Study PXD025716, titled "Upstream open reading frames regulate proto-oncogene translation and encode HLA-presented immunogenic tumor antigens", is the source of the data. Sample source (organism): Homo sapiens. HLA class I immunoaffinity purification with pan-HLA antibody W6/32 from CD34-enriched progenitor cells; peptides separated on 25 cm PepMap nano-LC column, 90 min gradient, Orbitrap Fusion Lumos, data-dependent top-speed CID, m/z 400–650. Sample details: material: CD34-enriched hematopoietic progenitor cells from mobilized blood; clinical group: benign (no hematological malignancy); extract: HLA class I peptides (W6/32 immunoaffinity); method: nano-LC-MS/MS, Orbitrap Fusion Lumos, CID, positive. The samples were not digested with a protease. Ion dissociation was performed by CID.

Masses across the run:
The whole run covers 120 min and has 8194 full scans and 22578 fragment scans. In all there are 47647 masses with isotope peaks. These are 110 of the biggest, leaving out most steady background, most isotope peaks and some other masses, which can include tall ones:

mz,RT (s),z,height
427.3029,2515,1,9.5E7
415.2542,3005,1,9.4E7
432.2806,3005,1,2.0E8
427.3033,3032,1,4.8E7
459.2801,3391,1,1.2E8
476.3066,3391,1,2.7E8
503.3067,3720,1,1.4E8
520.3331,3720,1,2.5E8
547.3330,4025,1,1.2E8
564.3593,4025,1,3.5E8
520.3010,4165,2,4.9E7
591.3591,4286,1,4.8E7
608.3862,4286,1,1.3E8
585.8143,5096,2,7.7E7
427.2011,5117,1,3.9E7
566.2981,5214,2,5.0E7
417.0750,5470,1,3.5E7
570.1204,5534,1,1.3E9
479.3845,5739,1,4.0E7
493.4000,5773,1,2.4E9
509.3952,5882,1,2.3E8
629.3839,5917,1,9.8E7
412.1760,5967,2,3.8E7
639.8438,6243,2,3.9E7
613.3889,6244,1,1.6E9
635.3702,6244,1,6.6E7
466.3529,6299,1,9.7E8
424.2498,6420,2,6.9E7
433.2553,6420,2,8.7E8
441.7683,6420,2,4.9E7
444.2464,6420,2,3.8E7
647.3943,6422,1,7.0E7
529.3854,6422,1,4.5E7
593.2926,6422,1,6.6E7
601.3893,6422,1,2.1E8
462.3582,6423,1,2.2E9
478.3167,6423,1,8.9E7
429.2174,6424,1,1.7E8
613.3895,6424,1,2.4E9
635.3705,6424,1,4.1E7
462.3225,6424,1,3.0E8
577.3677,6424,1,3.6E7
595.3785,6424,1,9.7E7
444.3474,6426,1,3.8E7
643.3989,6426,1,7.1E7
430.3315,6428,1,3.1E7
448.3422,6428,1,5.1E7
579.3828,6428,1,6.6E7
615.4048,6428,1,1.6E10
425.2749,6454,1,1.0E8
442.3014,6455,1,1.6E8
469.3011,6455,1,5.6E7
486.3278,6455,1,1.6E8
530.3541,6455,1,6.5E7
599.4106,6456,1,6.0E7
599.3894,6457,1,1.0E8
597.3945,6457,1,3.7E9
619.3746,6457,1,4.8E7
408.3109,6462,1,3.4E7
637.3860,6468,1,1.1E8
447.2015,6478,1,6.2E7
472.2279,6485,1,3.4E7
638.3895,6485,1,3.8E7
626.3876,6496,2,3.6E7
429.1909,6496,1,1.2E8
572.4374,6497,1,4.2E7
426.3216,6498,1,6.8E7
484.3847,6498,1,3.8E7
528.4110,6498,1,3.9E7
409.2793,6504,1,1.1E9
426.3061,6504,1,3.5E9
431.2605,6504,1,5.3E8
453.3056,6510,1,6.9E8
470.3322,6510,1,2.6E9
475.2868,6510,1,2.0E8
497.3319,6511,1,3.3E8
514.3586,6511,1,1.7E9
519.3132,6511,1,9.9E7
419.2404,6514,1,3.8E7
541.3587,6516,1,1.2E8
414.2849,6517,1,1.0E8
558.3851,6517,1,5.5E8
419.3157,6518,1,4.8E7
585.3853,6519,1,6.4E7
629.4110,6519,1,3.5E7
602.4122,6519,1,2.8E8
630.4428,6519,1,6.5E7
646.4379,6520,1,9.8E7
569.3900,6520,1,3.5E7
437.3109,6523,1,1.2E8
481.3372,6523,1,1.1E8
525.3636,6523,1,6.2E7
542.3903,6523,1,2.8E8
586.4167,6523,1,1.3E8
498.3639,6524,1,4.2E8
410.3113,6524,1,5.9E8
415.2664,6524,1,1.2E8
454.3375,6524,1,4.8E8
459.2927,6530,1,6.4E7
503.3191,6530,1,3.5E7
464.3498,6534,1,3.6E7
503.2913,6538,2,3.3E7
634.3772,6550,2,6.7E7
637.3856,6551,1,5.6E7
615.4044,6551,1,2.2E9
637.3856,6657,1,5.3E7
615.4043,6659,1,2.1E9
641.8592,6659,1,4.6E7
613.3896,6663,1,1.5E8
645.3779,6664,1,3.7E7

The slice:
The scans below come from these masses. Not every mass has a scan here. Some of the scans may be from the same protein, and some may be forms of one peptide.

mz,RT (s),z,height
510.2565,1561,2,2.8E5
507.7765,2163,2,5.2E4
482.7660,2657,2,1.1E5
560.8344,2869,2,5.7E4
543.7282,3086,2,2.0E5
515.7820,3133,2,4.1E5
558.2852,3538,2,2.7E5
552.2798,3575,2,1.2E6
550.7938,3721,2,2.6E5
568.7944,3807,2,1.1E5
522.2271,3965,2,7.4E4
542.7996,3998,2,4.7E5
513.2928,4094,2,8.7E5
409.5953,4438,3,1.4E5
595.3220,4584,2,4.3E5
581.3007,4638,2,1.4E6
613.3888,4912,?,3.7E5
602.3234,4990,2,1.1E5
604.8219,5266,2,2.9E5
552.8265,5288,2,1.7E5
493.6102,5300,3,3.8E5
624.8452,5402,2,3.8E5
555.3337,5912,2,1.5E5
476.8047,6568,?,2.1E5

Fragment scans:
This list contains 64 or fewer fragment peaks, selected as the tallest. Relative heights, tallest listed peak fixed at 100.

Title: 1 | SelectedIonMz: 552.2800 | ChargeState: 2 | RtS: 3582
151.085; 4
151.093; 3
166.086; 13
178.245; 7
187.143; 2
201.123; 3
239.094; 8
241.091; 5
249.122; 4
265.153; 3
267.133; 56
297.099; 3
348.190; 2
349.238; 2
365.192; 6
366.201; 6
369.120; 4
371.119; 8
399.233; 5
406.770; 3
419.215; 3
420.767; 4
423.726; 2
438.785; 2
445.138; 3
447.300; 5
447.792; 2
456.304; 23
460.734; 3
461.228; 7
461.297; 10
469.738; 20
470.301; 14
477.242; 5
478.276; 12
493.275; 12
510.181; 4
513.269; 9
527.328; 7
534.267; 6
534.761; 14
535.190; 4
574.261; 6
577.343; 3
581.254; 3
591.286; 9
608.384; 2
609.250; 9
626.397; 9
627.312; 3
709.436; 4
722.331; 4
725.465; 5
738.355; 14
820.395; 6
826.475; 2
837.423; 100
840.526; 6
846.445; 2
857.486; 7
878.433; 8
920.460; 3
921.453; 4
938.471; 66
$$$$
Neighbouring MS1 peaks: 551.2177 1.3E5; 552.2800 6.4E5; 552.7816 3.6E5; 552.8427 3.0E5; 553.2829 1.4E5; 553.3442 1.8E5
Potential peptides:
* KYNANFVTF: confident, 99%
Source protein: Lysine-specific demethylase 2A (KDM2A, Q9Y2K7)
Marked peaks: y1 166.086 | y2 267.133 | y3 366.201 | y4 513.269 | y5 627.312 | b4 477.242 | b5 591.286 | b6 738.355 | b7 837.423 | b7++ 419.215 | b8 938.471 | b8++ 469.738 | y2-H2O 249.122 | y3-H2O 348.190 | b5-NH3 574.261 | b7-NH3 820.395 | b8-H2O 920.460 | b8-H2O++ 460.734 | b8-NH3++ 461.228 | int VT 201.123

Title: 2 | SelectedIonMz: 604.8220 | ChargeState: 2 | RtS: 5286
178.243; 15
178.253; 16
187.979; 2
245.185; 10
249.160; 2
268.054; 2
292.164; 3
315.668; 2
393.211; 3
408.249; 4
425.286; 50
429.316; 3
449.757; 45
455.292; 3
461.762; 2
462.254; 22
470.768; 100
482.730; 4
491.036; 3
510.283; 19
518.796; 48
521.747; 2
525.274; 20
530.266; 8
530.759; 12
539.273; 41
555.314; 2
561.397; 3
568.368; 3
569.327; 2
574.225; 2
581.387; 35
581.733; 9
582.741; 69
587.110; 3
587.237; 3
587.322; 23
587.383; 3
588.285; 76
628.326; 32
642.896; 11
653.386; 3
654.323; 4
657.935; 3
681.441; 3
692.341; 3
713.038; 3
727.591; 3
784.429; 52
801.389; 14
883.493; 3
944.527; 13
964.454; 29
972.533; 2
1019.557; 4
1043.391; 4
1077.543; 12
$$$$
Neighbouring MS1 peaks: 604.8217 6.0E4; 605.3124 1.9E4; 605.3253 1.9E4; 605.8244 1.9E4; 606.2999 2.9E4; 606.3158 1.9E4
Potential peptides:
* TYKNFFYLI: confident, 99%
Source protein: Phosphatidylinositol 4-phosphate 3-kinase C2 domain-containing subunit alpha (PIK3C2A, O00443)
Marked peaks: y2 245.185 | y3 408.249 | y4 555.314 | y7 944.527 | b3 393.211 | b5 654.323 | b6 801.389 | b7 964.454 | b7++ 482.730 | b8 1077.543 | b8++ 539.273 | b8-H2O++ 530.266 | b8-NH3++ 530.759

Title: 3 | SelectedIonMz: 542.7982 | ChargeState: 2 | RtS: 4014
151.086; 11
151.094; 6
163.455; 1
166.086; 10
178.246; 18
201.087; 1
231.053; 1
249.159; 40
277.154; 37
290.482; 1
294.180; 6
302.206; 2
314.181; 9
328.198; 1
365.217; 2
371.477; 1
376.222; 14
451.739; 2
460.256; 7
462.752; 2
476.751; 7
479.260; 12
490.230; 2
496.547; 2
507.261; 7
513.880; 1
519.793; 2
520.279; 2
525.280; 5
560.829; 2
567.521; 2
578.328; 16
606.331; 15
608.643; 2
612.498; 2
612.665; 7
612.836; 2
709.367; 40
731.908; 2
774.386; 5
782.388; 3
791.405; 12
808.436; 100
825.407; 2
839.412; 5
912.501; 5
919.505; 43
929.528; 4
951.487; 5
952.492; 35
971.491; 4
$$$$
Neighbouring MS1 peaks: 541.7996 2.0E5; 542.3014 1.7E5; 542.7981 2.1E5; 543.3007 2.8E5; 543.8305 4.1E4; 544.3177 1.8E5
Potential peptides:
* LYVMVNAKF: confident, 99%
Source protein: Methylosome subunit pICln (CLNS1A, P54105)
Marked peaks: y1 166.086 | y2 294.180 | y3 365.217 | y4 479.260 | y5 578.328 | y6 709.367 | y7 808.436 | y8 971.491 | b2 277.154 | b3 376.222 | b4 507.261 | b5 606.331 | b7 791.405 | b8 919.505 | b8++ 460.256 | b7-NH3 774.386 | b8-NH3++ 451.739 | a2 249.159 | int NAK 314.181

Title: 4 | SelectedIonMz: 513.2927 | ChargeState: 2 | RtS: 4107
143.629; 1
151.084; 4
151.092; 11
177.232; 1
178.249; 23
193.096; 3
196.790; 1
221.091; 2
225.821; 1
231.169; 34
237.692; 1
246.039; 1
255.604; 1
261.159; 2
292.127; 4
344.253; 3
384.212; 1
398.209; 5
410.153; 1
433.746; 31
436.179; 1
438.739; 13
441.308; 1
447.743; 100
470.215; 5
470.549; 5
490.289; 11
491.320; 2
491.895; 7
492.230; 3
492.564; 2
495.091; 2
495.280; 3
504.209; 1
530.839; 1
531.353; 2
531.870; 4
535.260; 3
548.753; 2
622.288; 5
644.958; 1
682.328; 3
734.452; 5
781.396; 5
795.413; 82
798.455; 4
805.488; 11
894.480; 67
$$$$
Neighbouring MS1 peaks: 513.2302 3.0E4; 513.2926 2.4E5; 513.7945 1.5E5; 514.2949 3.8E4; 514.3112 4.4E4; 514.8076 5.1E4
Potential peptides:
* GYASRFIVI: confident, 99%
Source protein: Ribose-5-phosphate isomerase (RPIA, P49247)
Marked peaks: y2 231.169 | y3 344.253 | y4 491.320 | y6 734.452 | y7 805.488 | b2 221.091 | b3 292.127 | b5 535.260 | b6 682.328 | b7 795.413 | b7++ 398.209 | b8 894.480 | b8++ 447.743 | b8-H2O++ 438.739 | a2 193.096 | int FI 261.159

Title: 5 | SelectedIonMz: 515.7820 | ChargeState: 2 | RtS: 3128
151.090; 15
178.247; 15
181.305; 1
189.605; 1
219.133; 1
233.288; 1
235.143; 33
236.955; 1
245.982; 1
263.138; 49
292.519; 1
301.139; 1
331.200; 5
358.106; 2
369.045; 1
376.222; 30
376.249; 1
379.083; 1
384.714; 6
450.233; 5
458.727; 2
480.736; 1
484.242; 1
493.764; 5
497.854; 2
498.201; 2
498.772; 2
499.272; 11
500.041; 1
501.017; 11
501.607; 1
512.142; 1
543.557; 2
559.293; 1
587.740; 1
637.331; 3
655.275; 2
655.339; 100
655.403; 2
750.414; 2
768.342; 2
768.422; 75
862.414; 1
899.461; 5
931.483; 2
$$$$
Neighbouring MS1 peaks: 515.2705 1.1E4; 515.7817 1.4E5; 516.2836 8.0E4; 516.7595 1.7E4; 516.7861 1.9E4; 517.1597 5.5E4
Potential peptides:
* VYLPTHTSL: confident, 99%
Source protein: E3 ubiquitin-protein ligase MYLIP (MYLIP, Q8WY64)
Marked peaks: y2 219.133 | y6 655.339 | y7 768.422 | y7++ 384.714 | y8 931.483 | b2 263.138 | b3 376.222 | b8 899.461 | b8++ 450.233 | y6-H2O 637.331 | y7-H2O 750.414 | a2 235.143

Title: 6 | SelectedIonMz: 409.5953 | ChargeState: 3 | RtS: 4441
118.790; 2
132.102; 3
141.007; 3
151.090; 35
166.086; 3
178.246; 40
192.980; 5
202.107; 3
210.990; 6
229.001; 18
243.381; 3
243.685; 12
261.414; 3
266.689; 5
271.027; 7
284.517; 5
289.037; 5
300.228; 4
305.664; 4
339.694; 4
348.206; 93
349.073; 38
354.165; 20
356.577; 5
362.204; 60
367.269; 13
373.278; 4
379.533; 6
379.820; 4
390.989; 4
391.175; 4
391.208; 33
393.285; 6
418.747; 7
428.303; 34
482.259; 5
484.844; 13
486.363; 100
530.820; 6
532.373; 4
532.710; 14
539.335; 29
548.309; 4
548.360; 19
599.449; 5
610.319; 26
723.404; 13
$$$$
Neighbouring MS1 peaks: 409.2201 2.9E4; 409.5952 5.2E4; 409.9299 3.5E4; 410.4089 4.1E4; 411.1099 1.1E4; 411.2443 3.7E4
Potential peptides:
* EELKQIIKLL: confident, 99%
Source protein: ATP-dependent RNA helicase DDX18 (DDX18, Q9NVP1)
Marked peaks: y1 132.102 | y3 373.278 | y4 486.363 | y4++ 243.685 | y5 599.449 | y5++ 300.228 | y7++ 428.303 | y8++ 484.844 | b3-H2O 354.165 | b4-H2O 482.259 | b5-H2O 610.319 | b5-H2O++ 305.664 | b6-H2O 723.404 | b6-H2O++ 362.204 | b7-H2O++ 418.747 | b9-H2O++ 539.335

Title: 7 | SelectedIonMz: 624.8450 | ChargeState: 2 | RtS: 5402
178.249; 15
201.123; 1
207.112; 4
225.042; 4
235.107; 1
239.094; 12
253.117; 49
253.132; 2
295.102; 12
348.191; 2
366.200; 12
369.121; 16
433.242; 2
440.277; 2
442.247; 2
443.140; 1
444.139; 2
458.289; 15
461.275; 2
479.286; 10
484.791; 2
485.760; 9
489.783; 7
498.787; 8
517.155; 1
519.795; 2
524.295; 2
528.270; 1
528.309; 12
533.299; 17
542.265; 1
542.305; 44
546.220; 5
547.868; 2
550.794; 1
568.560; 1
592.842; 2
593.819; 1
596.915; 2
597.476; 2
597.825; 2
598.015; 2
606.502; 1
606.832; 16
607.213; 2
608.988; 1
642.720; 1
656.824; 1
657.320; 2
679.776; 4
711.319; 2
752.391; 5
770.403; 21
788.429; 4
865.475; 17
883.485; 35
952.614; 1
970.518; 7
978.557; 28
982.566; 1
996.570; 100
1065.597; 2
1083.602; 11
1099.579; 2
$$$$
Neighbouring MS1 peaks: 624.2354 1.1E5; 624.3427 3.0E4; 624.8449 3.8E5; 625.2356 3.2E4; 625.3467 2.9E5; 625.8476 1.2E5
Potential peptides:
* EEIREILLSF: confident, 99%
Source protein: T-complex protein 11-like protein 2 (TCP11L2, Q8N4U5)
Marked peaks: y2 253.117 | y3 366.200 | y4 479.286 | b5 657.320 | b6 770.403 | b7 883.485 | b7++ 442.247 | b8 996.570 | b8++ 498.787 | b9 1083.602 | b9++ 542.305 | y2-H2O 235.107 | y3-H2O 348.191 | y4-H2O 461.275 | b6-H2O 752.391 | b7-H2O 865.475 | b7-H2O++ 433.242 | b8-H2O 978.557 | b8-H2O++ 489.783 | b9-H2O 1065.597 | b9-H2O++ 533.299 | int LS 201.123

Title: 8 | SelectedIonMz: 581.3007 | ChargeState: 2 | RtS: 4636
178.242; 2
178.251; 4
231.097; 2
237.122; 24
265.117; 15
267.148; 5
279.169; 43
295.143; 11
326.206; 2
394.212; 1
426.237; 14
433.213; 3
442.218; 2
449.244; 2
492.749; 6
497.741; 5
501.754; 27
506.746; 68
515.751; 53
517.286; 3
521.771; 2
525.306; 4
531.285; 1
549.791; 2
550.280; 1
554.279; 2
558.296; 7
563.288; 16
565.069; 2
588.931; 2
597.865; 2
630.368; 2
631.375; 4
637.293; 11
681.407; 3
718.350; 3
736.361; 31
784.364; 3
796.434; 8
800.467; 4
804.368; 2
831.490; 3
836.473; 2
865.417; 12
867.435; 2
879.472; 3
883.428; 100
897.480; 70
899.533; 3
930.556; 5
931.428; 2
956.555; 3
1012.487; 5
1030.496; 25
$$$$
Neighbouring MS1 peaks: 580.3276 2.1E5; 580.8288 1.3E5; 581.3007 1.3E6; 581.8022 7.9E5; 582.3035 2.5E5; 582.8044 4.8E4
Potential peptides:
* TYTDRVFFL: confident, 99%
Source protein: Plexin-B2 (PLXNB2, O15031)
Marked peaks: y2 279.169 | y3 426.237 | y4 525.306 | y5 681.407 | y6 796.434 | y7 897.480 | y7++ 449.244 | b2 265.117 | b5 637.293 | b6 736.361 | b7 883.428 | b7++ 442.218 | b8 1030.496 | b8++ 515.751 | y7-H2O 879.472 | y8-H2O++ 521.771 | b6-H2O 718.350 | b7-H2O 865.417 | b7-H2O++ 433.213 | b8-H2O 1012.487 | b8-H2O++ 506.746 | a2 237.122 | int FF-CO 267.148 | int FF 295.143 | int VFF 394.212

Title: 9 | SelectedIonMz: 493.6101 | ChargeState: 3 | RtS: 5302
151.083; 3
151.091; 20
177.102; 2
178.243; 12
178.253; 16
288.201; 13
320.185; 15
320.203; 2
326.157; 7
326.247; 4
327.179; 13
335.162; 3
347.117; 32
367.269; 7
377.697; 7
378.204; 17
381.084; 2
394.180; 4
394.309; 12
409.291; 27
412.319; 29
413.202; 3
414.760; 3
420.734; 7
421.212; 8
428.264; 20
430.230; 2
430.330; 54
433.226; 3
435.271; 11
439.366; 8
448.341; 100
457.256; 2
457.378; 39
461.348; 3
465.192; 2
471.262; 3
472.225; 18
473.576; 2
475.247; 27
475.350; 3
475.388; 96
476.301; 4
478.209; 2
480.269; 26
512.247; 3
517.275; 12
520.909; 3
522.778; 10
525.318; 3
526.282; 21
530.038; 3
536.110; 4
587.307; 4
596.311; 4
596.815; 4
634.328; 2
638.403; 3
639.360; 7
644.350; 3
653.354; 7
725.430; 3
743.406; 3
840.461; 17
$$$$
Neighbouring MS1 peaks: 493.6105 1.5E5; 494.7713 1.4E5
Potential peptides:
* KIWPLSDFGFLR: confident, 99%
Source protein: Mitochondrial inner membrane protease subunit 1 (IMMP1L, Q96LU5)
Marked peaks: y2 288.201 | y3 435.271 | y5 639.360 | y5++ 320.185 | y6++ 377.697 | y7++ 421.212 | y9++ 526.282 | b3 428.264 | b4 525.318 | b5 638.403 | b6 725.430 | b7 840.461 | b7++ 420.734 | b9++ 522.778 | b10++ 596.311 | y9-H2O++ 517.275 | b10-H2O++ 587.307 | int PLSD 413.202 | b10++ iso1 596.815

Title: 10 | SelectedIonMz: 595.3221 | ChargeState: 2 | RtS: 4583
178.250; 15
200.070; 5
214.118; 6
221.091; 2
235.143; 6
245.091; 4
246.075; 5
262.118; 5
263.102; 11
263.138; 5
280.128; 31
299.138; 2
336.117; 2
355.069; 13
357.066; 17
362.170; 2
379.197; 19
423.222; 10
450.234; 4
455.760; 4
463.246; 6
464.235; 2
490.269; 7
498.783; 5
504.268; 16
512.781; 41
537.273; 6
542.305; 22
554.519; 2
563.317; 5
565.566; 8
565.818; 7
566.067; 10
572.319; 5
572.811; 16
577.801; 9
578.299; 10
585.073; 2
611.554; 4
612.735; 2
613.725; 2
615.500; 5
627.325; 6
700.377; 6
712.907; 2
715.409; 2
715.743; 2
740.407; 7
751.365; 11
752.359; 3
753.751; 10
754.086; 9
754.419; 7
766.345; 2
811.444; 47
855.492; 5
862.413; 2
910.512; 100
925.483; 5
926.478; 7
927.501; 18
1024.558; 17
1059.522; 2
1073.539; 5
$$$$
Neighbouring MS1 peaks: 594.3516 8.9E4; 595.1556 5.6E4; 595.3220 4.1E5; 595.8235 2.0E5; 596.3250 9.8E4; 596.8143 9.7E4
Potential peptides:
* VYNIHLAVNF: confident, 99%
Source protein: Large ribosomal subunit protein uL1 (RPL10A, P62906)
Marked peaks: y2 280.128 | y3 379.197 | y4 450.234 | y5 563.317 | y6 700.377 | y8 927.501 | b2 263.138 | b4 490.269 | b5 627.325 | b6 740.407 | b7 811.444 | b8 910.512 | b8++ 455.760 | b9 1024.558 | b9++ 512.781 | y2-H2O 262.118 | y2-NH3 263.102 | y3-NH3 362.170 | y9-NH3 1073.539 | y9-NH3++ 537.273 | b9-NH3++ 504.268 | a2 235.143 | int VN 214.118

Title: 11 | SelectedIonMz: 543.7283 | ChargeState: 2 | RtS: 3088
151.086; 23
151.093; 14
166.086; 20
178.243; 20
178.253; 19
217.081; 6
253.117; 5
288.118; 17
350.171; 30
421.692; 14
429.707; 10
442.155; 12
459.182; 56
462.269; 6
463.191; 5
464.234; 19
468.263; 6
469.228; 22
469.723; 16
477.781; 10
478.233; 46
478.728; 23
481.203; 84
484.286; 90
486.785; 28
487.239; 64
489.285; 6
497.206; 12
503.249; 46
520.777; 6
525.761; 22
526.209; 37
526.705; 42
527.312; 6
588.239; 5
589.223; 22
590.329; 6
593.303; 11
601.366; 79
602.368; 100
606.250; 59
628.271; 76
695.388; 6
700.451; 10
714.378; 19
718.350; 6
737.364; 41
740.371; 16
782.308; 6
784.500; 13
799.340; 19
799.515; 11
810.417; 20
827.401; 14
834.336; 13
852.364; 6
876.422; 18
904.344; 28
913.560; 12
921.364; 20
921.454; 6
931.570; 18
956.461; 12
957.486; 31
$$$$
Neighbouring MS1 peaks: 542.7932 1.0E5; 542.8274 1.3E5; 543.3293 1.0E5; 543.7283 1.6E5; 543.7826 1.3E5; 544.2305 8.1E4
Potential peptides:
* SEAGNFGGNSF: confident, 99%
Source protein: Replication protein A 32 kDa subunit (RPA2, P15927)
Marked peaks: y1 166.086 | y2 253.117 | y5 481.203 | y6 628.271 | y8 799.340 | b2 217.081 | b3 288.118 | b5 459.182 | b6 606.250 | b9 834.336 | b10 921.364 | y5-H2O 463.191 | y8-NH3 782.308 | y9-H2O 852.364 | b5-NH3 442.155 | b6-H2O 588.239 | b6-NH3 589.223 | b10-NH3 904.344
Probably co-isolated: KYGIQM[+15.9949]PSF, 2+, precursor 543.77. Ions: y3 350.171 | b4 462.269 | y4 497.206 | b5 590.329 | b6 737.364

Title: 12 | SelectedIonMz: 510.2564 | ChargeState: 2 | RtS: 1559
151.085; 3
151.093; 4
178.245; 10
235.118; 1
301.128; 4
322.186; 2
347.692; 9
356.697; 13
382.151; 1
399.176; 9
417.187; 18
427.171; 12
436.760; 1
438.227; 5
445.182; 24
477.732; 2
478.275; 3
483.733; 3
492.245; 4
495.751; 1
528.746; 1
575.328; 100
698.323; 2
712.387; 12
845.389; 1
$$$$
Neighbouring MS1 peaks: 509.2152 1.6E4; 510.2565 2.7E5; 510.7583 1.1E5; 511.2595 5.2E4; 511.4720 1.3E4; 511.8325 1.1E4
Potential peptides:
* GSYHPGVFR: confident, 99%
Source protein: Ras GTPase-activating protein 4 (RASA4, O43374) (or a close relative)
Marked peaks: y2 322.186 | y4 478.275 | y5 575.328 | y6 712.387 | y6++ 356.697 | y7++ 438.227 | b4 445.182 | b7 698.323 | b8 845.389 | b4-H2O 427.171 | a4 417.187 | int HP 235.118 | int YH 301.128

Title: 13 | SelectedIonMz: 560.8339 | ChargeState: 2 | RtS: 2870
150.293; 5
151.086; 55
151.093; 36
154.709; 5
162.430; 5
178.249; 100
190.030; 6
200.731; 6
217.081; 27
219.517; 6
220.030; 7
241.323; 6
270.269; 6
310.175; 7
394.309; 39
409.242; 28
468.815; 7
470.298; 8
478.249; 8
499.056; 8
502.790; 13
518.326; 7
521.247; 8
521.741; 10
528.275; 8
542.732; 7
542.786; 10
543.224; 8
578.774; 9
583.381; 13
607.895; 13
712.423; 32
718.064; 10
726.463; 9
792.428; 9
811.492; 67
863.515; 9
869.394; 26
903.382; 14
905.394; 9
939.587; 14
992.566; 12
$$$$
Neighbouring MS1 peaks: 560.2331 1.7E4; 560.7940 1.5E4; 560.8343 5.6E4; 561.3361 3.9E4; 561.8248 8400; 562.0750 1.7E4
Potential peptides:
* KEVLLEVKY: confident, 99%
Source protein: Beta-1-syntrophin (SNTB1, Q13884)
Marked peaks: y2 310.175 | y3 409.242 | y7 863.515 | y8 992.566 | b4 470.298 | b5 583.381 | b6 712.423 | b7 811.492 | b8 939.587

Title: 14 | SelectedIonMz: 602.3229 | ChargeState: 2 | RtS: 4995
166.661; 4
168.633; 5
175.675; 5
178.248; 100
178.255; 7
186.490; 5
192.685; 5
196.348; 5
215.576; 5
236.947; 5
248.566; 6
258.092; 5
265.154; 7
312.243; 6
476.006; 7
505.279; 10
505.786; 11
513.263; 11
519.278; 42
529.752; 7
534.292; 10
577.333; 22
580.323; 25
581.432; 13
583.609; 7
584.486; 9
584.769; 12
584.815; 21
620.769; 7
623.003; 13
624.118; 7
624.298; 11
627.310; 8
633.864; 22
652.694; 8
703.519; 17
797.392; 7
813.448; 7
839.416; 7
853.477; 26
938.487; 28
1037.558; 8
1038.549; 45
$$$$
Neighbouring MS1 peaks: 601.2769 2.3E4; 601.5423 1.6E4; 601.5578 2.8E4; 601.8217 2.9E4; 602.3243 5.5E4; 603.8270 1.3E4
Potential peptides:
* AEIQANLIGQF: fairly confident, 90%
Source protein: T-complex protein 11-like protein 2 (TCP11L2, Q8N4U5)
Marked peaks: y5 577.333 | b5 513.263 | b6 627.310 | b8 853.477 | b10 1038.549

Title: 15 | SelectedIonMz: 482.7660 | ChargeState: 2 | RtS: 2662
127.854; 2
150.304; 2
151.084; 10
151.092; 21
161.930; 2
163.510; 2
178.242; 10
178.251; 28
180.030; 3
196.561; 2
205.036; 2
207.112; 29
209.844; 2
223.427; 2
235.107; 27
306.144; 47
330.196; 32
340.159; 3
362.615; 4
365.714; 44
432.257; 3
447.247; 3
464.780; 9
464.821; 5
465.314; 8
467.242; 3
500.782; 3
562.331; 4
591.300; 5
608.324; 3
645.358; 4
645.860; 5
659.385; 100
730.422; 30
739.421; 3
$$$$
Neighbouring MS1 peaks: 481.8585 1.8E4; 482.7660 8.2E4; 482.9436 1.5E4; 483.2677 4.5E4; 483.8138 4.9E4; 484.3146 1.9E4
Potential peptides: no peptide assigned

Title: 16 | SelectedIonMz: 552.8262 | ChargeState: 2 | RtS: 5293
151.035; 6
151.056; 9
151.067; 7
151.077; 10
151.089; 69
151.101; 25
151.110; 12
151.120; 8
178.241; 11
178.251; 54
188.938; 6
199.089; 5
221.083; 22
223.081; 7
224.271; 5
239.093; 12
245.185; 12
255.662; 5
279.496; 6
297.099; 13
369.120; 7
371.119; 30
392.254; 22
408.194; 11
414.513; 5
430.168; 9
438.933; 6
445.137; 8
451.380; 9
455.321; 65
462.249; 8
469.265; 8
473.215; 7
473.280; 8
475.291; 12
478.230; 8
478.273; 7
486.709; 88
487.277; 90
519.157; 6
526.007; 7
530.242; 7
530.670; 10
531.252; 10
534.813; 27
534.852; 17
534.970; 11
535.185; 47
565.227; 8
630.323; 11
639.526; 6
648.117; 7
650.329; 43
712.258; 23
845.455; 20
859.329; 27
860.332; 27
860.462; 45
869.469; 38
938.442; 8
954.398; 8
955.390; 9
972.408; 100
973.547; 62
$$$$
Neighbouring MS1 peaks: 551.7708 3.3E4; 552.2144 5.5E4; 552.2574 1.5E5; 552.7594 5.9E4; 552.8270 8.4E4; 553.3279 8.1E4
Potential peptides:
* KWFSTPLLL: fairly confident, 90%
Source protein: UDP-glucose:glycoprotein glucosyltransferase 1 (UGGT1, Q9NYU2)
Marked peaks: y2 245.185 | y4 455.321 | b3 462.249 | b5 650.329 | b7 860.462 | b8 973.547 | b8++ 487.277 | b8-H2O++ 478.273
Probably co-isolated: SYADQM[+15.9949]FLL, 2+, precursor 552.26. Ions: y3 392.254 | b5 565.227 | b6 712.258 | b7 859.329 | b8 972.408

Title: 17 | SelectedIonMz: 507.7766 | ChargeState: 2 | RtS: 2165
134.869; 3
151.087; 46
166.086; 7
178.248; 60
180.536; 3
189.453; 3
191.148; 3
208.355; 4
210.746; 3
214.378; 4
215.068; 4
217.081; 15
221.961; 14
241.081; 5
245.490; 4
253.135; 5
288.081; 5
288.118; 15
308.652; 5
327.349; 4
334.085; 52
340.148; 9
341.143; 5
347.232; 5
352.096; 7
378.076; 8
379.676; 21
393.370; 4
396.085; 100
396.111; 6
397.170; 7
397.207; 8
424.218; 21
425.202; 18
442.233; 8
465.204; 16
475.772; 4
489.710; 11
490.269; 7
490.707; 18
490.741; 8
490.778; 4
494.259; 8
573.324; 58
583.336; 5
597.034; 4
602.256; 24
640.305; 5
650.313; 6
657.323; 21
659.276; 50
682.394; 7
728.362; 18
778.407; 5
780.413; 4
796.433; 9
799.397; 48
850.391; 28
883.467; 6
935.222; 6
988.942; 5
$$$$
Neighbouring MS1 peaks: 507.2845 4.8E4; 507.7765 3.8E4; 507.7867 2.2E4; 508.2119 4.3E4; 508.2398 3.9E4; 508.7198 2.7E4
Potential peptides:
* QEALPEKSL: tentative, 40%
Source protein: T-complex protein 11-like protein 2 (TCP11L2, Q8N4U5), if the peptide is right
Marked peaks: y3 347.232 | y5 573.324 | b4 442.233 | b7 796.433 | b8 883.467 | b2-NH3 241.081 | b4-H2O 424.218 | b4-NH3 425.202 | b6-H2O 650.313 | b7-H2O 778.407

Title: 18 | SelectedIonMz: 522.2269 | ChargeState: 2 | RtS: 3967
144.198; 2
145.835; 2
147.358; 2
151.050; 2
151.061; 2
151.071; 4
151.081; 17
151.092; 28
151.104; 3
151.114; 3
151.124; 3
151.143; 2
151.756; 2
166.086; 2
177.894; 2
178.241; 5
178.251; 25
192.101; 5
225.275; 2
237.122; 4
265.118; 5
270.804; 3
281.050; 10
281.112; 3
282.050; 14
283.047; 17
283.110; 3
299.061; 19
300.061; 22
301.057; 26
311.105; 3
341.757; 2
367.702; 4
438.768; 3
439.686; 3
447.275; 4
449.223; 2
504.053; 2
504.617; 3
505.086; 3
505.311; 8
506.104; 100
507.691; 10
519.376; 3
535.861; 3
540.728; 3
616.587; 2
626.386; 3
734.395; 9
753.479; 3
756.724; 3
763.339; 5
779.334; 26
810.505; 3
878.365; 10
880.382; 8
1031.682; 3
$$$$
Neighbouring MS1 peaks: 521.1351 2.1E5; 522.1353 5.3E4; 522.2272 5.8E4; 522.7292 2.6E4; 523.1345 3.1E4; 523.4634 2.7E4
Potential peptides:
* YTDFHVDF: leaning, 65%
Source protein: Lysine-specific demethylase 2A (KDM2A, Q9Y2K7), if the peptide is right
Marked peaks: y1 166.086 | y2 281.112 | y6 779.334 | y7 880.382 | b2 265.118 | b6 763.339 | b7 878.365 | b7++ 439.686 | a2 237.122

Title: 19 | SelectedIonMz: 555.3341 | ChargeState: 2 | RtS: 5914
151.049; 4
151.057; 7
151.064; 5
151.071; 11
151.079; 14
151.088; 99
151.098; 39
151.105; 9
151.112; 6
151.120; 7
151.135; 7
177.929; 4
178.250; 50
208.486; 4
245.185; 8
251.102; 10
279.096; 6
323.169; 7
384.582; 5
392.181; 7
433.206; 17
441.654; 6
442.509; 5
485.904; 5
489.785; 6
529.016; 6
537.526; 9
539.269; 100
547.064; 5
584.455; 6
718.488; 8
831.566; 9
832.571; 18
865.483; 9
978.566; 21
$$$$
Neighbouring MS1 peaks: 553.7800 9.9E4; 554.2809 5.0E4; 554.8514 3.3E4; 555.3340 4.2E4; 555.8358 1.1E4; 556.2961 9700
Potential peptides:
* DYLFKVVLI: confident, 99%
Source protein: Ras-related protein Rab-11B (RAB11B, Q15907) (or a close relative)
Marked peaks: y2 245.185 | y6 718.488 | y7 831.566 | b2 279.096 | b3 392.181 | b7 865.483 | b8 978.566 | b8++ 489.785 | a2 251.102

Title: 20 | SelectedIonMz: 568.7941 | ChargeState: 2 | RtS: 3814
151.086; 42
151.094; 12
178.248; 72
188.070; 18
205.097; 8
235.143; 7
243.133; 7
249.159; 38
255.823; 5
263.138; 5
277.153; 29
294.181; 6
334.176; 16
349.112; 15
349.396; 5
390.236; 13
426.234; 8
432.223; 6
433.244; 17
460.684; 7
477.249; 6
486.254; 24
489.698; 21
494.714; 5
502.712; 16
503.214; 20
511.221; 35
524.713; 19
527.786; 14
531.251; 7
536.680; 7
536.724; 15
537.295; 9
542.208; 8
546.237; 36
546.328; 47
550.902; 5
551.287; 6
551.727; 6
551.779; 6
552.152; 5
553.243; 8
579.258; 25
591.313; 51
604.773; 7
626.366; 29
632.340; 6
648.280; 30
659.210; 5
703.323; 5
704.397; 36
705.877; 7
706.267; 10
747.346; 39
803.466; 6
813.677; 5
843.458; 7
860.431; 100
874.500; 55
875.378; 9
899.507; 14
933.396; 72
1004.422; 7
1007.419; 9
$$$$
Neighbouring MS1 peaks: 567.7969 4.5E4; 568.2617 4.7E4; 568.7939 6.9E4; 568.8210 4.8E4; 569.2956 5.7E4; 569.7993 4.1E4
Potential peptides:
* LYIVHPTM[+15.9949]F: confident, 99%
Source protein: Rho GTPase-activating protein 1 (ARHGAP1, Q07960)
Marked peaks: y4 511.221 | y5 648.280 | y6 747.346 | y7 860.431 | b2 277.153 | b3 390.236 | b5 626.366 | b8++ 486.254 | b8-H2O++ 477.249 | a2 249.159
Probably co-isolated: SEDNIM[+15.9949]QVW, 2+, precursor 569.25. Ions: y1 205.097 | y3 432.223 | y4 579.258 | b6 706.267 | b8 933.396

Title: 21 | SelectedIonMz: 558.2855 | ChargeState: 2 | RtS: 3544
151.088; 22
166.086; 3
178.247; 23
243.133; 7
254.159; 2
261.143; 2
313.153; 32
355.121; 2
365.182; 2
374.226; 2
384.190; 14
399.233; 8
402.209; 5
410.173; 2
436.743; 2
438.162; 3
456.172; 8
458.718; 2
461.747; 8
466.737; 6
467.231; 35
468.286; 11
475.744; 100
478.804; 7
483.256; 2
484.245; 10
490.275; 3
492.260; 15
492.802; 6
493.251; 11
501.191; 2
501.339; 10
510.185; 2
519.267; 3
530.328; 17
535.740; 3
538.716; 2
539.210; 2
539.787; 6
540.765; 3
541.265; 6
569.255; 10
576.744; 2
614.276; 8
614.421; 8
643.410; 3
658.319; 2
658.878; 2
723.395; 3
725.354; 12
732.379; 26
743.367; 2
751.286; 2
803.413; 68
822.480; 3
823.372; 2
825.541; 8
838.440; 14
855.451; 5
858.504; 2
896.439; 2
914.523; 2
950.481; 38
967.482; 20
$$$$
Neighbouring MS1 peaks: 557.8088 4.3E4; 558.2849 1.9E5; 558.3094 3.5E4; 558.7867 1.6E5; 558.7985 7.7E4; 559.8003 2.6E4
Potential peptides:
* RYAQNVAFF: confident, 99%
Source protein: Zinc finger protein 32 (ZNF32, P17041)
Marked peaks: y1 166.086 | y2 313.153 | y3 384.190 | y4 483.256 | y6 725.354 | b4 519.267 | b6 732.379 | b7 803.413 | b7++ 402.209 | b8 950.481 | b8++ 475.744 | b8-H2O++ 466.737 | b8-NH3++ 467.231

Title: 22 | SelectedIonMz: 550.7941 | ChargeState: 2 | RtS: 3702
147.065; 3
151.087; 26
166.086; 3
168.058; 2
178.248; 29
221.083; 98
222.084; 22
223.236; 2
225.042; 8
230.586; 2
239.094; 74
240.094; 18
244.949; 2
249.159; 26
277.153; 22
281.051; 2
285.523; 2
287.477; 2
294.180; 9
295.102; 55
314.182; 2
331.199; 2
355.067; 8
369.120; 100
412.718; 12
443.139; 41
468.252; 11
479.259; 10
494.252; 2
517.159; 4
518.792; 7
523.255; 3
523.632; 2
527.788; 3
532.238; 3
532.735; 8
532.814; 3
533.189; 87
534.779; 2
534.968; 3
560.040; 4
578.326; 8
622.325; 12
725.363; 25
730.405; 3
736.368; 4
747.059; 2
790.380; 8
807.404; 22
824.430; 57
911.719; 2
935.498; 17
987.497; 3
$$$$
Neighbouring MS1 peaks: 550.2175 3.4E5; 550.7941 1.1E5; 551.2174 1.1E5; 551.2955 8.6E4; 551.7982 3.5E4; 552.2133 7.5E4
Against scan 3, this peptide measures about 15.99 Da heavier. Recurring here: that scan's b2, y1, y2, y4 and y5. Shifted by that mass, divided by the ion's charge: that scan's b4 to 523.255, b5 to 622.325, b7 to 807.404, b8 to 935.498, b8++ to 468.252.
Potential peptides:
* LYVM[+15.9949]VNAKF: confident, 99%
Source protein: Methylosome subunit pICln (CLNS1A, P54105)
Marked peaks: y1 166.086 | y2 294.180 | y4 479.259 | y5 578.326 | y6 725.363 | y7 824.430 | y7++ 412.718 | y8 987.497 | y8++ 494.252 | b2 277.153 | b4 523.255 | b5 622.325 | b6 736.368 | b7 807.404 | b8 935.498 | b8++ 468.252 | b7-NH3 790.380 | a2 249.159 | prec-CH4SO++ 518.792 | int NAK 314.182

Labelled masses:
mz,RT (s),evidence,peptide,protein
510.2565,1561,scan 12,GSYHPGVFR,RASA4 (or a close relative)
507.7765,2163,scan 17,QEALPEKSL (only a guess),"TCP11L2, if the peptide is right"
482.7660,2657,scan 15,unassigned,-
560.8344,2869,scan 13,KEVLLEVKY,SNTB1
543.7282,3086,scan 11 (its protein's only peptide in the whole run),SEAGNFGGNSF,RPA2 (rests on one peptide)
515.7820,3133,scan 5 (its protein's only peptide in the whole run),VYLPTHTSL,MYLIP (rests on one peptide)
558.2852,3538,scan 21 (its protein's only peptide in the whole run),RYAQNVAFF,ZNF32 (rests on one peptide)
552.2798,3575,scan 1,KYNANFVTF,KDM2A
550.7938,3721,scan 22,LYVM[+15.9949]VNAKF,CLNS1A
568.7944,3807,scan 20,LYIVHPTM[+15.9949]F,ARHGAP1
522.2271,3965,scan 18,YTDFHVDF (uncertain),"KDM2A, if the peptide is right"
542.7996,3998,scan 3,LYVMVNAKF,CLNS1A
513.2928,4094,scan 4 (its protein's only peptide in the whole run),GYASRFIVI,RPIA (rests on one peptide)
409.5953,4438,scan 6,EELKQIIKLL,DDX18
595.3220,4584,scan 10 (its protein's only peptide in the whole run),VYNIHLAVNF,RPL10A (rests on one peptide)
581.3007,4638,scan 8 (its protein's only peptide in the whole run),TYTDRVFFL,PLXNB2 (rests on one peptide)
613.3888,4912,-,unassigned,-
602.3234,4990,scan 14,AEIQANLIGQF,TCP11L2
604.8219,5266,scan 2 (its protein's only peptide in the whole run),TYKNFFYLI,PIK3C2A (rests on one peptide)
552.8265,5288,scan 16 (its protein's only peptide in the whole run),KWFSTPLLL,UGGT1 (rests on one peptide)
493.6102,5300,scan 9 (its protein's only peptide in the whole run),KIWPLSDFGFLR,IMMP1L (rests on one peptide)
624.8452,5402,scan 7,EEIREILLSF,TCP11L2
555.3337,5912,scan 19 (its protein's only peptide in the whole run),DYLFKVVLI,RAB11B (or a close relative) (rests on one peptide)
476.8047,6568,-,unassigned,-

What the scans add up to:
- Scans 7 and 14: 2 peptides of T-complex protein 11-like protein 2 (TCP11L2, Q8N4U5). These scans cover residues 134-143 and 414-424 of its 519 residues. Scan 17 may belong here too.